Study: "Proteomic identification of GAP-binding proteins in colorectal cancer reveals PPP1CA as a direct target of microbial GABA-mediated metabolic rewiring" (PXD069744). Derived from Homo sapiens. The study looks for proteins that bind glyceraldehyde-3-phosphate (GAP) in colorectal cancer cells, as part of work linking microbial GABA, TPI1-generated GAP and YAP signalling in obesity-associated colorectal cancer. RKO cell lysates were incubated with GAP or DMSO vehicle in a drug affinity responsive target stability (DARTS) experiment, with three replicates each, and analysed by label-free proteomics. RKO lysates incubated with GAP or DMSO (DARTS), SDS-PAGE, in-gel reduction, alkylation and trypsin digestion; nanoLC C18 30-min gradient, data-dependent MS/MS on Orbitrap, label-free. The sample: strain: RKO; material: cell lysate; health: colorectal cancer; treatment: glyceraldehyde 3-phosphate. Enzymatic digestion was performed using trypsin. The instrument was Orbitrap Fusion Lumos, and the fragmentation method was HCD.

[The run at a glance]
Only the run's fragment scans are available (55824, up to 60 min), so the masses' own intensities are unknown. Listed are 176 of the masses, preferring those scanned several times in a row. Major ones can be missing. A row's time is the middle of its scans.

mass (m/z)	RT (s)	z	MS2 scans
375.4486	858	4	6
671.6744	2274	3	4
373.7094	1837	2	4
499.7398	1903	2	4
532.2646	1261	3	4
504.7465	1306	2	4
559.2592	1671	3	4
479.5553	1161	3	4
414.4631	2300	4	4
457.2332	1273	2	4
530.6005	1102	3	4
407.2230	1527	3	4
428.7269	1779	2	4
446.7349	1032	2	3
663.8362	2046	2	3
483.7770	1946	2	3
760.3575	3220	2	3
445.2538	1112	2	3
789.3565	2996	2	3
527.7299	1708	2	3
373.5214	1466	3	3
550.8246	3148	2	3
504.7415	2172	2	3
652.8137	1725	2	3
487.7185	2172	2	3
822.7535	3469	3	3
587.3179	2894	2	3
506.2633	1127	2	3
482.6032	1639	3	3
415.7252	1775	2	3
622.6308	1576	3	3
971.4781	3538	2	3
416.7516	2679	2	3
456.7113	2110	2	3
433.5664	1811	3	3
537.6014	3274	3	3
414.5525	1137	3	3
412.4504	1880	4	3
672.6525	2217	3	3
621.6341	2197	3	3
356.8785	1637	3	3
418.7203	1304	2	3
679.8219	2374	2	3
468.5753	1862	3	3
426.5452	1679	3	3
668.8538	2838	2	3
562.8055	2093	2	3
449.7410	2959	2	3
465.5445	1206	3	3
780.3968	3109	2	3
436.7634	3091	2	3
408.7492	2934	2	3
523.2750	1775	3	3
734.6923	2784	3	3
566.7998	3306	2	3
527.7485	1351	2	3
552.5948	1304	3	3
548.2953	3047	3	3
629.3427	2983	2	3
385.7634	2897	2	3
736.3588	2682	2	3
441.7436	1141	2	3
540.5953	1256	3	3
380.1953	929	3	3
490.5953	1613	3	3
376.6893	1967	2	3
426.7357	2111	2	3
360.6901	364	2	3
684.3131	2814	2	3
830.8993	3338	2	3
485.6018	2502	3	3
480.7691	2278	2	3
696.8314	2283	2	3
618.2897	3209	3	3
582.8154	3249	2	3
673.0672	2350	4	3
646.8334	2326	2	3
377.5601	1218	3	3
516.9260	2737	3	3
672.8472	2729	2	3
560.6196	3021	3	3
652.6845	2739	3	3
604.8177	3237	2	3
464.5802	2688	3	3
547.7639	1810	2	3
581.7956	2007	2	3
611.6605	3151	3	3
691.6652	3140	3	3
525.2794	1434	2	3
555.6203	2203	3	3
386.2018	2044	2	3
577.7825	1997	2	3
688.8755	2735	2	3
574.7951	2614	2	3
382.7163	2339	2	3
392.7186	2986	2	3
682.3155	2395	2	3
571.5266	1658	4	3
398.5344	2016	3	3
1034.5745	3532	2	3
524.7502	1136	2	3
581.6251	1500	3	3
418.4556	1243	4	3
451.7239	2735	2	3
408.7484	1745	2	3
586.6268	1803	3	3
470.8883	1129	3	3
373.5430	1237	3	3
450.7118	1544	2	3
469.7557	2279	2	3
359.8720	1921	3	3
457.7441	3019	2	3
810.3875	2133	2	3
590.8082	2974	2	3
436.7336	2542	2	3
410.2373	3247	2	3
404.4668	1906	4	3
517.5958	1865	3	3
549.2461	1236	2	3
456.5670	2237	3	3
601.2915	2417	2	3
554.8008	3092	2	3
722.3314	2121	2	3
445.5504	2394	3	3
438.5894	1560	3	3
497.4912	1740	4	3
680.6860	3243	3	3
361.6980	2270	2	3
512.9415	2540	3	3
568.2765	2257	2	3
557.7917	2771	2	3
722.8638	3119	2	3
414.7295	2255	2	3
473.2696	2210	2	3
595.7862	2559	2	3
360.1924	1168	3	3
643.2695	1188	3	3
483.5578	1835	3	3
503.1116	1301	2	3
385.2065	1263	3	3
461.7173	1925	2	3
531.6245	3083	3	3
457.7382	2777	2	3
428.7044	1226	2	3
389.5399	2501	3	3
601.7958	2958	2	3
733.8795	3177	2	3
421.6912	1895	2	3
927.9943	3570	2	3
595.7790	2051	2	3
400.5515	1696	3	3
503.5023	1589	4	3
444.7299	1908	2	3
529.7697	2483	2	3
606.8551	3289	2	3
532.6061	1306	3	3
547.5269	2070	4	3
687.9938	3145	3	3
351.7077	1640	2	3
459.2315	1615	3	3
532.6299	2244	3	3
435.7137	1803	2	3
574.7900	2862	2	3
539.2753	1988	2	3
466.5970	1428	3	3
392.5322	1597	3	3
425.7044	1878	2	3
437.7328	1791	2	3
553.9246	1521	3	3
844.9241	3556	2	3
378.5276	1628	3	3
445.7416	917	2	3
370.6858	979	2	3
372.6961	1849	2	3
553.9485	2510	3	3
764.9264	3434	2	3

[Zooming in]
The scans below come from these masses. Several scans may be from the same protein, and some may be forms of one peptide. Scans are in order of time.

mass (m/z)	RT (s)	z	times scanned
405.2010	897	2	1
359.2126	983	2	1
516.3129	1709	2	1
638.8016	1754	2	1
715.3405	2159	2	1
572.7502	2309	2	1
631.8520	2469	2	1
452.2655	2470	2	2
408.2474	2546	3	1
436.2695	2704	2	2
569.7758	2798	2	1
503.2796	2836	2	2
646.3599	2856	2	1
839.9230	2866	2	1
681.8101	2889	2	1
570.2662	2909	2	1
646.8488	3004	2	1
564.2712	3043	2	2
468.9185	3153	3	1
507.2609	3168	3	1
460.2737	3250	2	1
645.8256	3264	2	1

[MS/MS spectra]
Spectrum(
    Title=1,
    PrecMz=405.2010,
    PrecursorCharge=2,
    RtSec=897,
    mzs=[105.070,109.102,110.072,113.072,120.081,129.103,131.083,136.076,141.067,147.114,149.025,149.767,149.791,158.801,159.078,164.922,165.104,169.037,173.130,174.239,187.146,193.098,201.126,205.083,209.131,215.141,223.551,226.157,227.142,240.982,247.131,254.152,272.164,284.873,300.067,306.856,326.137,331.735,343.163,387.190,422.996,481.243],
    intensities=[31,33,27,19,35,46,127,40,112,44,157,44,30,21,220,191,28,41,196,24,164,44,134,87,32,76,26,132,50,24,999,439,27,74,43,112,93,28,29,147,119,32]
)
Top hit: unassigned

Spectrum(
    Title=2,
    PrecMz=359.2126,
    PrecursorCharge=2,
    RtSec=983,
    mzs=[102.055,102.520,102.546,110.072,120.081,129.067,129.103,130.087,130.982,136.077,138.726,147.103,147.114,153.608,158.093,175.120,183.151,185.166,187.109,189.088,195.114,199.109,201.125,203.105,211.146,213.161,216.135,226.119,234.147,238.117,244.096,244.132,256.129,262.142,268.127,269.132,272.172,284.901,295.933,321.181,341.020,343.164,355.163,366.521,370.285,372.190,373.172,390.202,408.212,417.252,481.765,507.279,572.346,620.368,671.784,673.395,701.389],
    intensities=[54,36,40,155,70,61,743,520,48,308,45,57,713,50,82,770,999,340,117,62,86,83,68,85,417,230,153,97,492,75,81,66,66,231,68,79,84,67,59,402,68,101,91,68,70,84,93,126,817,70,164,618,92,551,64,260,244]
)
Top hit: LPVSSSK (very likely)
Protein: BRD4-interacting chromatin-remodeling complex-associated protein-like (BICRAL, Q6AI39)
Annotation:
mz,ion
183.151,a_2
408.212,y_4
129.103,y_1-H2O
147.114,y_1
507.279,y_5
130.087,y_1-NH3
234.147,y_2
211.146,b_2
321.181,y_3
216.135,y_2-H2O
390.202,y_4-H2O
187.109,int VS

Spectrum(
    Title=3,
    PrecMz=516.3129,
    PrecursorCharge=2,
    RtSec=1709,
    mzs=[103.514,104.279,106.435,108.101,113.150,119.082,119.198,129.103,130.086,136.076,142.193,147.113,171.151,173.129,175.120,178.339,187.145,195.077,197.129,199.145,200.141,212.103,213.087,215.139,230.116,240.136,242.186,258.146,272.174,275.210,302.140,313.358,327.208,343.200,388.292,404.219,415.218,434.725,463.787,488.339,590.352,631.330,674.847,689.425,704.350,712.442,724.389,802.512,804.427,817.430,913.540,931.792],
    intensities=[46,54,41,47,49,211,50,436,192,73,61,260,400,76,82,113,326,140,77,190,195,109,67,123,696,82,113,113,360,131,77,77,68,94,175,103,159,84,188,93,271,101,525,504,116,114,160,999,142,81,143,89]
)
Top hit: TQLVSN(+0.98)LKK (near certain)
Protein: Aspartate aminotransferase, mitochondrial (GOT2, P00505)
Annotation:
mz,ion
802.512,y_7
230.116,b_2
689.425,y_6
129.103,y_1-H2O
590.352,y_5
147.113,y_1
130.086,y_1-NH3
388.292,y_3
913.540,y_8-NH3
275.210,y_2
212.103,b_2-H2O
343.200,b_3
213.087,b_2-NH3

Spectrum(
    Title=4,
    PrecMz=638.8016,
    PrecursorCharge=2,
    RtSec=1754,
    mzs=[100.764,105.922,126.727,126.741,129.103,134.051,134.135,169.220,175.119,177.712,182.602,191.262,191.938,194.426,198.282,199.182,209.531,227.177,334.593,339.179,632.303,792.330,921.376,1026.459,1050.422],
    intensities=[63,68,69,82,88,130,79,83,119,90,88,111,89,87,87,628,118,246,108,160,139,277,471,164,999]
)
Top hit: LIEEC(+57.02)EQAER (near certain)
Protein: ERO1-like protein alpha (ERO1A, Q96HE7)
Annotation:
mz,ion
1050.422,y_8
199.182,a_2
921.376,y_7
792.330,y_6
227.177,b_2
632.303,y_5
175.119,y_1

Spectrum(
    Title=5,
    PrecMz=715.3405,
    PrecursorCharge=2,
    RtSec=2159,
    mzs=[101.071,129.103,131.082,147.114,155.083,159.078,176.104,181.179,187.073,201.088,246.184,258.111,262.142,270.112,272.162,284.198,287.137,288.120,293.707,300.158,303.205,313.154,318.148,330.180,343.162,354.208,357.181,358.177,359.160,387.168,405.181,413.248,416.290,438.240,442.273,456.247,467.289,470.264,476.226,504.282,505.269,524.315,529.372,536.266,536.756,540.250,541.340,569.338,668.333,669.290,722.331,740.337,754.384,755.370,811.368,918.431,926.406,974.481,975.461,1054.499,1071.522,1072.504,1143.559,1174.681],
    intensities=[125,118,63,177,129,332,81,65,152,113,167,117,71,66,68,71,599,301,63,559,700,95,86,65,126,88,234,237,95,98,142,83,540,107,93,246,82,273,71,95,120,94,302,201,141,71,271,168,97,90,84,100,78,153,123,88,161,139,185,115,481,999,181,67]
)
Top hit: TGQAPGYSYTAAN(+0.98)K (near certain)
Protein: Cytochrome c (CYCS, P99999)
Annotation:
mz,ion
1072.504,y_10
287.137,b_3
159.078,b_2
358.177,b_4
975.461,y_9
1143.559,y_11
147.114,y_1
755.370,y_7
405.181,int PGYS
536.756,y_10²⁺
101.071,imm(Q)
505.269,y_5
129.103,y_1-H2O
258.111,int AAN(+0.98)
1054.499,y_10-H2O
668.333,y_6
359.160,int TAAN(+0.98)
918.431,y_8
318.148,int PGY
262.142,y_2
270.112,b_3-NH3
330.180,a_4
131.082,a_2

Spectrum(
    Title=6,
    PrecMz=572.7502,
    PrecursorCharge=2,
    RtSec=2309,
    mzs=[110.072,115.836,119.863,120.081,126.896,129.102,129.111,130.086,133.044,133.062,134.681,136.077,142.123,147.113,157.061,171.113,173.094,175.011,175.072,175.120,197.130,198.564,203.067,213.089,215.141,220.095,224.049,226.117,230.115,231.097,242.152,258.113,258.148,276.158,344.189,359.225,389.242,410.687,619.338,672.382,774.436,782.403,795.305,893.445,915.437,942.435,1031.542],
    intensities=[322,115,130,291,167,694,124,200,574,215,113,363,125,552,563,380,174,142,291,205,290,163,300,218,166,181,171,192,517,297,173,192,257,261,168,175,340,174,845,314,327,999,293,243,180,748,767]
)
Top hit: SDC(+57.02)YTELEK (near certain)
Protein: Protein S100-A16 (S100A16, Q96FQ6)
Annotation:
mz,ion
782.403,y_6
619.338,y_5
942.435,y_7
129.102,y_1-H2O
133.044,imm(C(cam))
147.113,y_1
136.077,imm(Y)
389.242,y_3
203.067,b_2
175.072,a_2
276.158,y_2
258.148,y_2-H2O
130.086,y_1-NH3

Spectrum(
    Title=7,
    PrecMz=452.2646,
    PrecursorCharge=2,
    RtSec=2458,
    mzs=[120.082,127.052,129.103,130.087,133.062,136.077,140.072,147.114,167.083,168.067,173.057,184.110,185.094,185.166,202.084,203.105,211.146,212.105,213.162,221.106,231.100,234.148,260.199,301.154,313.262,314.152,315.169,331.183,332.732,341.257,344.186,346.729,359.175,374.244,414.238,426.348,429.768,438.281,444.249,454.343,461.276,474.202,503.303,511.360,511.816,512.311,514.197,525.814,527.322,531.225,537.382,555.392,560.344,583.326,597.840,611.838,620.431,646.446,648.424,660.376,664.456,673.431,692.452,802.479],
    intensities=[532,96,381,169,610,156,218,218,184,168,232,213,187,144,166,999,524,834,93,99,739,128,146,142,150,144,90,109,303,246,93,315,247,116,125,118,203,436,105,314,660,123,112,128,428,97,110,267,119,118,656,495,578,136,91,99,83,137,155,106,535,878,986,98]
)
Top hit: TQ(+0.98)LVSNLK (near certain)
Protein: Aspartate aminotransferase, mitochondrial (GOT2, P00505)
Annotation:
mz,ion
203.105,a_2
673.431,y_6
231.100,b_2
461.276,y_4
560.344,y_5
129.103,y_1-H2O
147.114,y_1
130.087,y_1-NH3
260.199,y_2
301.154,int VSN
414.238,int LVSN
374.244,y_3
444.249,y_4-NH3
802.479,y_7
344.186,b_3
315.169,int SNL

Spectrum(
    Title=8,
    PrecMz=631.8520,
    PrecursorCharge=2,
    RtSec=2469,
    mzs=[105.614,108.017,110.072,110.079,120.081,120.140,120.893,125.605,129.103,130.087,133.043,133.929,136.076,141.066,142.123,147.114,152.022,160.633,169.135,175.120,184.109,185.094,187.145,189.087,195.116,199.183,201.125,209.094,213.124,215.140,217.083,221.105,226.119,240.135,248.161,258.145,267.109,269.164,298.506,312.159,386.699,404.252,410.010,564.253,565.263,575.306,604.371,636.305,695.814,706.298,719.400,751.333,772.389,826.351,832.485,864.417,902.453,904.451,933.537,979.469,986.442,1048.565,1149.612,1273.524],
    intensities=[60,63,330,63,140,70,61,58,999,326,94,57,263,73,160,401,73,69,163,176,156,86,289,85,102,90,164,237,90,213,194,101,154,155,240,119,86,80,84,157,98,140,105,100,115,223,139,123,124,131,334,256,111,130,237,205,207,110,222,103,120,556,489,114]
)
Top hit: ITDTLDSIKEK (near certain)
Protein: Carbonic anhydrase 13 (CA13, Q8N1Q1)
Annotation:
mz,ion
129.103,y_1-H2O
1048.565,y_9
1149.612,y_10
147.114,y_1
719.400,y_6
130.087,y_1-NH3
187.145,a_2
832.485,y_7
575.306,y_10²⁺
933.537,y_8
215.140,b_2
312.159,b_3-H2O
404.252,y_3
604.371,y_5
258.145,y_2-H2O

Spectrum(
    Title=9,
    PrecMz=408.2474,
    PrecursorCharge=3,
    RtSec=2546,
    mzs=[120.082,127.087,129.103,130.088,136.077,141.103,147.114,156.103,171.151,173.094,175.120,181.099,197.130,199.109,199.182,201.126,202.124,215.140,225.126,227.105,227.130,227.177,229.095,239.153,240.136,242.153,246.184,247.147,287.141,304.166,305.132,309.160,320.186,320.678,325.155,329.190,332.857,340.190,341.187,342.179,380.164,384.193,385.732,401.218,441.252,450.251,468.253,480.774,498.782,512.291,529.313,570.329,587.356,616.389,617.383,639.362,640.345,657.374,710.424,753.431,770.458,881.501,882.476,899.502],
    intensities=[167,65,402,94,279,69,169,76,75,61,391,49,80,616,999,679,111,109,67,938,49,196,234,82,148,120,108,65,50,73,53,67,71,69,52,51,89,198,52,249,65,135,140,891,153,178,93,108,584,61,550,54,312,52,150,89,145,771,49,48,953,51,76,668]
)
Top hit: ILPEIQKPER (near certain)
Protein: Protein transport protein Sec61 subunit alpha isoform 1 (SEC61A1, P61619)
Annotation:
mz,ion
199.182,a_2
770.458,y_6
227.105,int PE
401.218,y_3
657.374,y_5
899.502,y_7
199.109,int PE-CO
498.782,y_8²⁺
529.313,y_4
175.120,y_1
340.190,int LPE
227.177,b_2
450.251,y_7²⁺
441.252,y_7-H2O²⁺
640.345,y_5-NH3
385.732,y_6²⁺
384.193,y_3-NH3
242.153,int IQ
332.857,y_8³⁺
639.362,y_5-H2O
882.476,y_7-NH3
304.166,y_2
320.186,y_5-H2O²⁺
320.678,y_5-NH3²⁺
512.291,y_4-NH3
329.190,y_5²⁺
287.141,y_2-NH3
753.431,y_6-NH3

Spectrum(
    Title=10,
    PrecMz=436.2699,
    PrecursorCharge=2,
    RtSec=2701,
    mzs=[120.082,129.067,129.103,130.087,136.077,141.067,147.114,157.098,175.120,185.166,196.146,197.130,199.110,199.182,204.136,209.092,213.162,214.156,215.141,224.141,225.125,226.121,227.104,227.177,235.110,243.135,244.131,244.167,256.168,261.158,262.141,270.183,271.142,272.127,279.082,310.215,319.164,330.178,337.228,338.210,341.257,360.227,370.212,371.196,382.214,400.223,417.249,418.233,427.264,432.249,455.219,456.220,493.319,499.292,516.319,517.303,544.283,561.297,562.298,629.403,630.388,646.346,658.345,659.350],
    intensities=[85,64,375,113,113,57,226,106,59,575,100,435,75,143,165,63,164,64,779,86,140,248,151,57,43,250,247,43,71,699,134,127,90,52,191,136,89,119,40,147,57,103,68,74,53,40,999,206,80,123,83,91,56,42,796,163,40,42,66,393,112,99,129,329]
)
Top hit: Q(+0.98)LIVGVNK (near certain)
Protein: Elongation factor 1-alpha 1 (EEF1A1, P68104) (or a close relative)
Annotation:
mz,ion
417.249,y_4
516.319,y_5
215.141,a_2
261.158,y_2
185.166,int IV-CO
629.403,y_6
129.103,y_1-H2O
243.135,b_2
244.131,y_2-NH3
147.114,y_1
213.162,int IV
338.210,b_3-H2O
199.182,int LI-CO
225.125,b_2-H2O
270.183,int IVG
130.087,y_1-NH3
157.098,int VG
360.227,y_3
271.142,int GVN
427.264,p-H2O²⁺
256.168,int VGV
370.212,int VGVN
227.177,int LI
499.292,y_5-NH3
400.223,y_4-NH3

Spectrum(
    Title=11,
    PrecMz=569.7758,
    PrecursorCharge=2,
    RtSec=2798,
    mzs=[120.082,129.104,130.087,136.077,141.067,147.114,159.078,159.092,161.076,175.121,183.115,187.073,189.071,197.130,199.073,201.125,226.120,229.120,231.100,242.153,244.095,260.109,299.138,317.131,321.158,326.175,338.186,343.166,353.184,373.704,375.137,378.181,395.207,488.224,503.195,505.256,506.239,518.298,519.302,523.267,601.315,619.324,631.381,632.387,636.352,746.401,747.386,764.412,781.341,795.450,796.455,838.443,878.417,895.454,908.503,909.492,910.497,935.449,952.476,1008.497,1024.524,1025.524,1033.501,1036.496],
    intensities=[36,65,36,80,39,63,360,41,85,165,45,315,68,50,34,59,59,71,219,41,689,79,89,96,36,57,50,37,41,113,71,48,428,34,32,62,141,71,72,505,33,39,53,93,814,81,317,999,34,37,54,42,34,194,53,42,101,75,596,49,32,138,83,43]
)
Top hit: DAGMQLQGYR (near certain)
Protein: Aspartate aminotransferase, mitochondrial (GOT2, P00505)
Annotation:
mz,ion
764.412,y_6
636.352,y_5
244.095,b_3
952.476,y_8
523.267,y_4
395.207,y_3
159.078,a_2
747.386,y_6-NH3
187.073,b_2
895.454,y_7
175.121,y_1
506.239,y_4-NH3
317.131,int GMQ
161.076,int GM-CO
136.077,imm(Y)
260.109,int MQ
935.449,y_8-NH3
375.137,b_4
189.071,int GM
505.256,y_4-H2O
338.186,y_2
378.181,y_3-NH3
242.153,int QL
619.324,y_5-NH3
321.158,y_2-NH3
503.195,b_5

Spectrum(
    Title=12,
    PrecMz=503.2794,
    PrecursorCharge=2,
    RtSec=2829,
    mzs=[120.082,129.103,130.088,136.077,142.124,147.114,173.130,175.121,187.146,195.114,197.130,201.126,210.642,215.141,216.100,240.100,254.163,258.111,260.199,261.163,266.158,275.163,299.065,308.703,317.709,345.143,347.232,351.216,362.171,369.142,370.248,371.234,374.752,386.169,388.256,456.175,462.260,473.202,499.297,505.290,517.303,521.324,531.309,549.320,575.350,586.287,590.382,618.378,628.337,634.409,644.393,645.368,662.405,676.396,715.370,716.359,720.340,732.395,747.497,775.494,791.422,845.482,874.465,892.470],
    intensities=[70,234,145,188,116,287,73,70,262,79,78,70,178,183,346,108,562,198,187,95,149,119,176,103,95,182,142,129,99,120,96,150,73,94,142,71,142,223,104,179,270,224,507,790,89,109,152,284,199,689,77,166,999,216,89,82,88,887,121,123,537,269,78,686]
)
Compared with scan 8, the neutral mass is about 257.15 Da lighter. Recurring here: scan 8's b_2 and y_1. Shifted by that mass: scan 8's y_5 to 347.232 (y_3 here), y_6 to 462.260 (y_4 here), y_7 to 575.350 (y_5 here), y_8 to 676.396 (y_6 here), y_9 to 791.422 (y_7 here).
Top hit: ITDTLDSIK (near certain)
Protein: Carbonic anhydrase 13 (CA13, Q8N1Q1)
Annotation:
mz,ion
892.470,y_8
791.422,y_7
147.114,y_1
187.146,a_2
129.103,y_1-H2O
676.396,y_6
260.199,y_2
215.141,b_2
130.088,y_1-NH3
462.260,y_4
347.232,y_3
575.350,y_5
197.130,b_2-H2O
874.465,y_8-H2O

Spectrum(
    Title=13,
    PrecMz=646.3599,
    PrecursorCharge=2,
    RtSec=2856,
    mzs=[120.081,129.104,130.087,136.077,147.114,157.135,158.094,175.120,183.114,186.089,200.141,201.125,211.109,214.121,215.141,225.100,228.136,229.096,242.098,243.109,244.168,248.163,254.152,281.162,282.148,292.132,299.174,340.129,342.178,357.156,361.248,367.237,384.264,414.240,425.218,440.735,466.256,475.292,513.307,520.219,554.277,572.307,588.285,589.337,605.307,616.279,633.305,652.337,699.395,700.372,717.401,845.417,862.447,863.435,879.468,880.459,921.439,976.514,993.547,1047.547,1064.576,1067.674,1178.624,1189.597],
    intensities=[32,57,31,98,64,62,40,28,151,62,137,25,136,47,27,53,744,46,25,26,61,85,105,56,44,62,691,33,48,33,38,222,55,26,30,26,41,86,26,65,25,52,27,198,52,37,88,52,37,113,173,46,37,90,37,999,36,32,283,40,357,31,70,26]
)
Top hit: LNAIYQNNLTK (near certain)
Protein: Glutathione reductase, mitochondrial (GSR, P00390)
Annotation:
mz,ion
880.459,y_7
228.136,b_2
299.174,b_3
1064.576,y_9
993.547,y_8
589.337,y_5
717.401,y_6
200.141,a_2
211.109,b_2-NH3
700.372,y_6-NH3
136.077,imm(Y)
863.435,y_7-NH3
475.292,y_4
248.163,y_2
1178.624,y_10
520.219,int YQNN
147.114,y_1
186.089,int NA
292.132,int YQ
129.104,y_1-H2O
281.162,b_3-H2O
572.307,y_5-NH3
342.178,int NNL
229.096,int NN
282.148,b_3-NH3
1047.547,y_9-NH3
158.094,int NA-CO
361.248,y_3
862.447,y_7-H2O
357.156,int QNN
976.514,y_8-NH3
130.087,y_1-NH3
215.141,int LT
243.109,int QN
440.735,y_7²⁺

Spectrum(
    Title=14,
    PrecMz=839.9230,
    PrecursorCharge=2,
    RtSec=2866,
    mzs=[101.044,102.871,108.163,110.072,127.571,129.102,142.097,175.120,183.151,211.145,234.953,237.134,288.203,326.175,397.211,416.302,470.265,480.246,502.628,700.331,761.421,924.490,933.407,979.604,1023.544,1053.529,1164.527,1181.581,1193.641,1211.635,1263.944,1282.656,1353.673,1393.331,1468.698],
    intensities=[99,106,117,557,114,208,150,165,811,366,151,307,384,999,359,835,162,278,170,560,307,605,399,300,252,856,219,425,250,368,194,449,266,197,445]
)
Top hit: PLDATQEYTEDLRK (near certain)
Protein: Golgi-resident adenosine 3',5'-bisphosphate 3'-phosphatase (BPNT2, Q9NX62)
Annotation:
mz,ion
326.175,b_3
1053.529,y_8
416.302,y_3
183.151,a_2
924.490,y_7
1468.698,y_12
1181.581,y_9
211.145,b_2
397.211,b_4
761.421,y_6
480.246,b_5-H2O
1353.673,y_11
129.102,y_1-H2O

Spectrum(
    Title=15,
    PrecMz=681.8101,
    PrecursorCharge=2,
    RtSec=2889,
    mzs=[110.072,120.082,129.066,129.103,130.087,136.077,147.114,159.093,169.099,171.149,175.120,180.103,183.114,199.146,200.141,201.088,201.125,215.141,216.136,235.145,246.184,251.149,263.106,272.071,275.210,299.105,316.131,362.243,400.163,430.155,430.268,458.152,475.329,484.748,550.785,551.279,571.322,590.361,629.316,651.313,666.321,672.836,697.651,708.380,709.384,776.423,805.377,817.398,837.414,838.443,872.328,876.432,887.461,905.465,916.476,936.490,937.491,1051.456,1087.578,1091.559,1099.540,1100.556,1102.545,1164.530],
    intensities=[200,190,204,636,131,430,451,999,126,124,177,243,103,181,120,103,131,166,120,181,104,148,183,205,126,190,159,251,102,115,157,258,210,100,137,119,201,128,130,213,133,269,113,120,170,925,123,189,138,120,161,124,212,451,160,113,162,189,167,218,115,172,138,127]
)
Top hit: (-17.03)-QC(+57.02)WEGEDLSKK (near certain)
Protein: Interleukin-13 receptor subunit alpha-2 (IL13RA2, Q14627)
Annotation:
mz,ion
159.093,imm(W)
776.423,y_7
129.103,y_1-H2O
147.114,y_1
905.465,y_8
458.152,b_3
362.243,y_3
887.461,y_8-H2O
475.329,y_4
272.071,b_2
130.087,y_1-NH3
590.361,y_5
275.210,y_2
430.155,a_3

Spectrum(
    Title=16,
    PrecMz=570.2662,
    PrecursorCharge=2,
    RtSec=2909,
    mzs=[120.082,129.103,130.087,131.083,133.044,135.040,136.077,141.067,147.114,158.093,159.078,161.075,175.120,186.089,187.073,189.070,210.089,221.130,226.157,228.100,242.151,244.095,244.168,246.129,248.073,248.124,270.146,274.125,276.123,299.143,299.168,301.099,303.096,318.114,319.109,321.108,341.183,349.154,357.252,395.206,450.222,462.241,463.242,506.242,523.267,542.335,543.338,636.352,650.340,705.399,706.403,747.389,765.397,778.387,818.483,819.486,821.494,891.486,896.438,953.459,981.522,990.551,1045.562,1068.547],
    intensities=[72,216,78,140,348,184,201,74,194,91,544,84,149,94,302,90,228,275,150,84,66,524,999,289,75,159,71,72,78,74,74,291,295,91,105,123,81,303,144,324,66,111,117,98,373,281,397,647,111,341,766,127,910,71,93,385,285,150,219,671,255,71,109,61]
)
Against scan 11, the neutral mass is about 0.98 Da heavier. Recurring here: scan 11's b_2, b_3, y_1, y_3, y_4 and y_5. Shifted by that mass: scan 11's y_6 to 765.397, y_7 to 896.438, y_8 to 953.459.
Top hit: DAGMQ(+0.98)LQGYR (near certain)
Protein: Aspartate aminotransferase, mitochondrial (GOT2, P00505)
Annotation:
mz,ion
765.397,y_6
953.459,y_8
636.352,y_5
159.078,a_2
244.095,b_3
523.267,y_4
395.206,y_3
349.154,int QGY
187.073,b_2
896.438,y_7
136.077,imm(Y)
175.120,y_1
462.241,int LQGY
506.242,y_4-NH3
158.093,y_1-NH3
318.114,int GMQ(+0.98)

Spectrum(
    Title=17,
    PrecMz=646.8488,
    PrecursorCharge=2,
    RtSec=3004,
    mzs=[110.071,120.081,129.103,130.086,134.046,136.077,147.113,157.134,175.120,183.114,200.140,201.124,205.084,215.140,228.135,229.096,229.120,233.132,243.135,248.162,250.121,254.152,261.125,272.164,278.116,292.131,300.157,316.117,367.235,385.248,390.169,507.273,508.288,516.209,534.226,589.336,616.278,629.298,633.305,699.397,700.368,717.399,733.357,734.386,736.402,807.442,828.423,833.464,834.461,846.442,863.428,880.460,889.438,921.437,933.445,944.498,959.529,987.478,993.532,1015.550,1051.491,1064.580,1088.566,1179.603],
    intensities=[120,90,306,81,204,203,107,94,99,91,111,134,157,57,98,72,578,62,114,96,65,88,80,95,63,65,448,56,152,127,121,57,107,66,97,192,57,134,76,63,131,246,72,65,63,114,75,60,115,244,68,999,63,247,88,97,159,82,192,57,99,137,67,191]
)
Compared with scan 13, the neutral mass is about 0.98 Da heavier. Shared peaks include that scan's y_1, y_2, y_5, y_6, y_7, y_8 and y_9. Moved by the same mass: that scan's b_2 to 229.120, b_3 to 300.157, y_10 to 1179.603.
Top hit: LN(+0.98)AIYQNNLTK (near certain)
Protein: Glutathione reductase, mitochondrial (GSR, P00390)
Annotation:
mz,ion
880.460,y_7
229.120,b_2
300.157,b_3
129.103,y_1-H2O
717.399,y_6
136.077,imm(Y)
589.336,y_5
993.532,y_8
1179.603,y_10
1064.580,y_9
201.124,a_2
700.368,y_6-NH3
200.140,int NL-CO
147.113,y_1
228.135,int NL
248.162,y_2
272.164,a_3
130.086,y_1-NH3
229.096,int NN
863.428,y_7-NH3
292.131,int YQ
215.140,int LT

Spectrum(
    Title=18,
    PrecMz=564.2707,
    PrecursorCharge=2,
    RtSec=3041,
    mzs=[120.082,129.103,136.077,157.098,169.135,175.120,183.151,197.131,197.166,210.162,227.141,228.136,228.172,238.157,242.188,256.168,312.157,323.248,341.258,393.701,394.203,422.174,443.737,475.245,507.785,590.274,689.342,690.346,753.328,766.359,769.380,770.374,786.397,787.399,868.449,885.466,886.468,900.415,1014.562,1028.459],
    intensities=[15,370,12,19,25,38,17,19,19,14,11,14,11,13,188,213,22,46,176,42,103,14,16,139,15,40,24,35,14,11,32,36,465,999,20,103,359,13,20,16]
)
Top hit: VGAFTMVC(+57.02)KD (likely)
Protein: Aspartate aminotransferase, mitochondrial (GOT2, P00505), if the peptide is right
Annotation:
mz,ion
129.103,a_2
157.098,b_2
1028.459,y_9
120.082,imm(F)
753.328,y_6
228.136,b_3
422.174,y_3

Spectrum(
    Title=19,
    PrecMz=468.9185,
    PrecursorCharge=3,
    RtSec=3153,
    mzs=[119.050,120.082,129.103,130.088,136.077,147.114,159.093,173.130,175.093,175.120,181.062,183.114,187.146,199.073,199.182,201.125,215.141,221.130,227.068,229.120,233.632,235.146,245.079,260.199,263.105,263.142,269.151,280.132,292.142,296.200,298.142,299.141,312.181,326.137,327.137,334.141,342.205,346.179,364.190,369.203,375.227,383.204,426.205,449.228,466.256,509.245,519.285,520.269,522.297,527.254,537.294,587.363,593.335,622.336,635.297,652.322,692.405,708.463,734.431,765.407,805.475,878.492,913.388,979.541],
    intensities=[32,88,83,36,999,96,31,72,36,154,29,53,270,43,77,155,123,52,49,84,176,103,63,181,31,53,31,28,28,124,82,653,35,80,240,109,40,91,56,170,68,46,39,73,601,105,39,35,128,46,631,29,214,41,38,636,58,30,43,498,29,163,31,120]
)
Top hit: YYVTIIDAPGHR (near certain)
Protein: Elongation factor 1-alpha 1 (EEF1A1, P68104) (or a close relative)
Annotation:
mz,ion
136.077,imm(Y)
299.141,a_2
652.322,y_6
537.294,y_5
466.256,y_4
765.407,y_7
187.146,int TI-CO
327.137,b_2
233.632,y_4²⁺
369.203,y_3
878.492,y_8
201.125,int VT
175.120,y_1
215.141,int TI
979.541,y_9
509.245,b_4-H2O
235.146,int YV-CO
346.179,int YVT-H2O
229.120,int ID
449.228,y_4-NH3
173.130,int VT-CO
364.190,int YVT
183.114,int VT-H2O
263.142,int YV
383.204,y_7²⁺
527.254,b_4
342.205,int IID
426.205,b_3
635.297,y_6-NH3
520.269,y_5-NH3
312.181,y_2
269.151,y_5²⁺
292.142,int PGH
Apparently also in the isolation window: EDVAFDIK (2+, m/z 468.74): y_1 147.114, b_2 245.079, y_2 260.199, y_3 375.227, y_4 522.297, y_5 593.335, y_6 692.405

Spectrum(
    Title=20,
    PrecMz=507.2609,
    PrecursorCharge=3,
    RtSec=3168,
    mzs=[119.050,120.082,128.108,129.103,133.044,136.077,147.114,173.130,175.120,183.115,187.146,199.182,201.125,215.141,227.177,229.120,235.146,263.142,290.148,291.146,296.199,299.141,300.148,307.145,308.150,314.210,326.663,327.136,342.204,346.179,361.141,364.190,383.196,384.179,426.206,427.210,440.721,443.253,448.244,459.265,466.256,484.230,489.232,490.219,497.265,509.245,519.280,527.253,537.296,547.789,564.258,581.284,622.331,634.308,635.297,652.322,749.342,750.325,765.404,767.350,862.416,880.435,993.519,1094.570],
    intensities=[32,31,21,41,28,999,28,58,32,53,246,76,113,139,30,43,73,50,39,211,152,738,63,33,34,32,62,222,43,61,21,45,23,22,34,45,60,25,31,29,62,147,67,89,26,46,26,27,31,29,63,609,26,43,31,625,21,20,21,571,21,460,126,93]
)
Compared with scan 19, the neutral mass is about 115.03 Da heavier. Shared peaks include scan 19's b_2, b_3 and b_4. Moved by the same mass, divided by the ion's charge: scan 19's y_1 to 290.148 (y_2 here), y_2 to 427.210 (y_3 here), y_3 to 484.230 (y_4 here), y_4 to 581.284 (y_5 here), y_4²⁺ to 291.146 (y_5²⁺ here).
Top hit: YYVTIIDAPGHRD (near certain)
Protein: Elongation factor 1-alpha 1 (EEF1A1, P68104) (or a close relative)
Annotation:
mz,ion
136.077,imm(Y)
299.141,a_2
652.322,y_6
581.284,y_5
767.350,y_7
880.435,y_8
187.146,int TI-CO
327.136,b_2
291.146,y_5²⁺
296.199,int VTI-H2O
484.230,y_4
215.141,int TI
993.519,y_9
201.125,int VT
1094.570,y_10
199.182,int II-CO
235.146,int YV-CO
564.258,y_5-NH3
326.663,y_6²⁺
346.179,int YVT-H2O
440.721,y_8²⁺
173.130,int VT-CO
183.115,int VT-H2O
263.142,int YV
509.245,b_4-H2O
364.190,int YVT
427.210,y_3
229.120,int ID
342.204,int IID
634.308,y_6-H2O
290.148,y_2
426.206,b_3
314.210,int VTI
448.244,int PGHR
635.297,y_6-NH3
227.177,int II
547.789,y_10²⁺
527.253,b_4
497.265,y_9²⁺
622.331,b_5-H2O
443.253,int TIID
384.179,y_7²⁺
749.342,y_7-H2O
862.416,y_8-H2O
750.325,y_7-NH3

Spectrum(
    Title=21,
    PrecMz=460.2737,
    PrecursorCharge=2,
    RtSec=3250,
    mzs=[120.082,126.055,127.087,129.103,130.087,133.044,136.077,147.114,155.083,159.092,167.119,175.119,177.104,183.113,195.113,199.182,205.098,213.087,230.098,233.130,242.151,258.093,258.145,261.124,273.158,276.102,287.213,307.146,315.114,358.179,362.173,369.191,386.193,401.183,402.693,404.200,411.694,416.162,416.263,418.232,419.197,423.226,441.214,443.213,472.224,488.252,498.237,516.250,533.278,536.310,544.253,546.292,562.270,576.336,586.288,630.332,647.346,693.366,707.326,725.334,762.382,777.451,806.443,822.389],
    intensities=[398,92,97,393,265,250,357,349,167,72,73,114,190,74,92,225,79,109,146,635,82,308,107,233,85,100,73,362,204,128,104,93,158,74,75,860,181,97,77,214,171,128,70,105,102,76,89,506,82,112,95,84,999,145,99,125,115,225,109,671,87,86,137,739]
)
Top hit: unknown

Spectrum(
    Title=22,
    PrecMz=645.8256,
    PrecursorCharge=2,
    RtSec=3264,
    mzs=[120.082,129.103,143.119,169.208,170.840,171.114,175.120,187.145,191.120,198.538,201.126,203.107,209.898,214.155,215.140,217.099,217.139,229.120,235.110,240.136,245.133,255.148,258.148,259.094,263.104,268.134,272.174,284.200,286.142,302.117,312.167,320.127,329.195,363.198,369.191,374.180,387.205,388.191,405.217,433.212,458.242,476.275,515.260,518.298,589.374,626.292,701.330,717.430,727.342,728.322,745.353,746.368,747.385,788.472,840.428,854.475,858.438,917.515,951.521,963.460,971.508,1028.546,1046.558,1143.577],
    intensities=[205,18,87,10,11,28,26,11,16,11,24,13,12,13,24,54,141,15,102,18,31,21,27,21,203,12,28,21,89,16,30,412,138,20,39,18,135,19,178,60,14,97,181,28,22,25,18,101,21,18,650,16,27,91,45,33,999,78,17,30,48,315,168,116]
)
Top hit: FDGILTEGEGPR (near certain)
Protein: ERO1-like protein alpha (ERO1A, Q96HE7)
Annotation:
mz,ion
858.438,y_8
745.353,y_7
320.127,b_3
1028.546,y_10
120.082,imm(F)
263.104,b_2
515.260,y_5
405.217,a_4
329.195,y_3
1143.577,y_11
235.110,a_2
286.142,int DGI
143.119,int GI-CO
433.212,b_4
840.428,y_8-H2O
312.167,y_3-NH3
171.114,int GI
272.174,y_2
175.120,y_1
626.292,y_6-H2O
215.140,int LT
727.342,y_7-H2O
255.148,y_2-NH3
284.200,int GIL
728.322,y_7-NH3
302.117,b_3-H2O
458.242,y_4
187.145,int LT-CO

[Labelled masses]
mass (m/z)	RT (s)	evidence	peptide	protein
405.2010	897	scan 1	not assigned	-
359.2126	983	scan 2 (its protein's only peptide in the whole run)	LPVSSSK	BICRAL (rests on one peptide)
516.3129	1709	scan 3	TQLVSN(+0.98)LKK	GOT2
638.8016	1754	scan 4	LIEEC(+57.02)EQAER	ERO1A
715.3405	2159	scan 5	TGQAPGYSYTAAN(+0.98)K	CYCS
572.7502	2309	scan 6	SDC(+57.02)YTELEK	S100A16
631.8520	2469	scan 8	ITDTLDSIKEK	CA13
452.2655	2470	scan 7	TQ(+0.98)LVSNLK	GOT2
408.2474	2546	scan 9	ILPEIQKPER	SEC61A1
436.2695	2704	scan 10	Q(+0.98)LIVGVNK	EEF1A1 (or a close relative)
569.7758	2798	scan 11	DAGMQLQGYR	GOT2
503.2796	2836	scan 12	ITDTLDSIK	CA13
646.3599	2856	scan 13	LNAIYQNNLTK	GSR
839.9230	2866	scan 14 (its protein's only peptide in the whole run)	PLDATQEYTEDLRK	BPNT2 (rests on one peptide)
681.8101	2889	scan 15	(-17.03)-QC(+57.02)WEGEDLSKK	IL13RA2
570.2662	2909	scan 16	DAGMQ(+0.98)LQGYR	GOT2
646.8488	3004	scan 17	LN(+0.98)AIYQNNLTK	GSR
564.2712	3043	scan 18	VGAFTMVC(+57.02)KD (uncertain)	GOT2, if the peptide is right
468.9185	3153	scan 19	YYVTIIDAPGHR	EEF1A1 (or a close relative)
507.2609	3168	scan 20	YYVTIIDAPGHRD	EEF1A1 (or a close relative)
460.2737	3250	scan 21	not assigned	-
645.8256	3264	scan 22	FDGILTEGEGPR	ERO1A

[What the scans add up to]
- Scans 3, 7, 11 and 16: 3 peptides of Aspartate aminotransferase, mitochondrial (GOT2, P00505). These scans cover residues 171-180 and 356-364 of its 430 residues. Scan 18 may belong here too.
- Scans 4 and 22: 2 peptides of ERO1-like protein alpha (ERO1A, Q96HE7). These scans cover residues 127-136 and 288-299 of its 468 residues.
- Scans 8 and 12: 2 peptides of Carbonic anhydrase 13 (CA13, Q8N1Q1). These scans cover residues 161-171 of its 262 residues.
- Scans 10, 19 and 20: 3 peptides of Elongation factor 1-alpha 1 (EEF1A1, P68104). These scans cover residues 85-97 and 147-154 of its 462 residues. Each could also come from a close relative.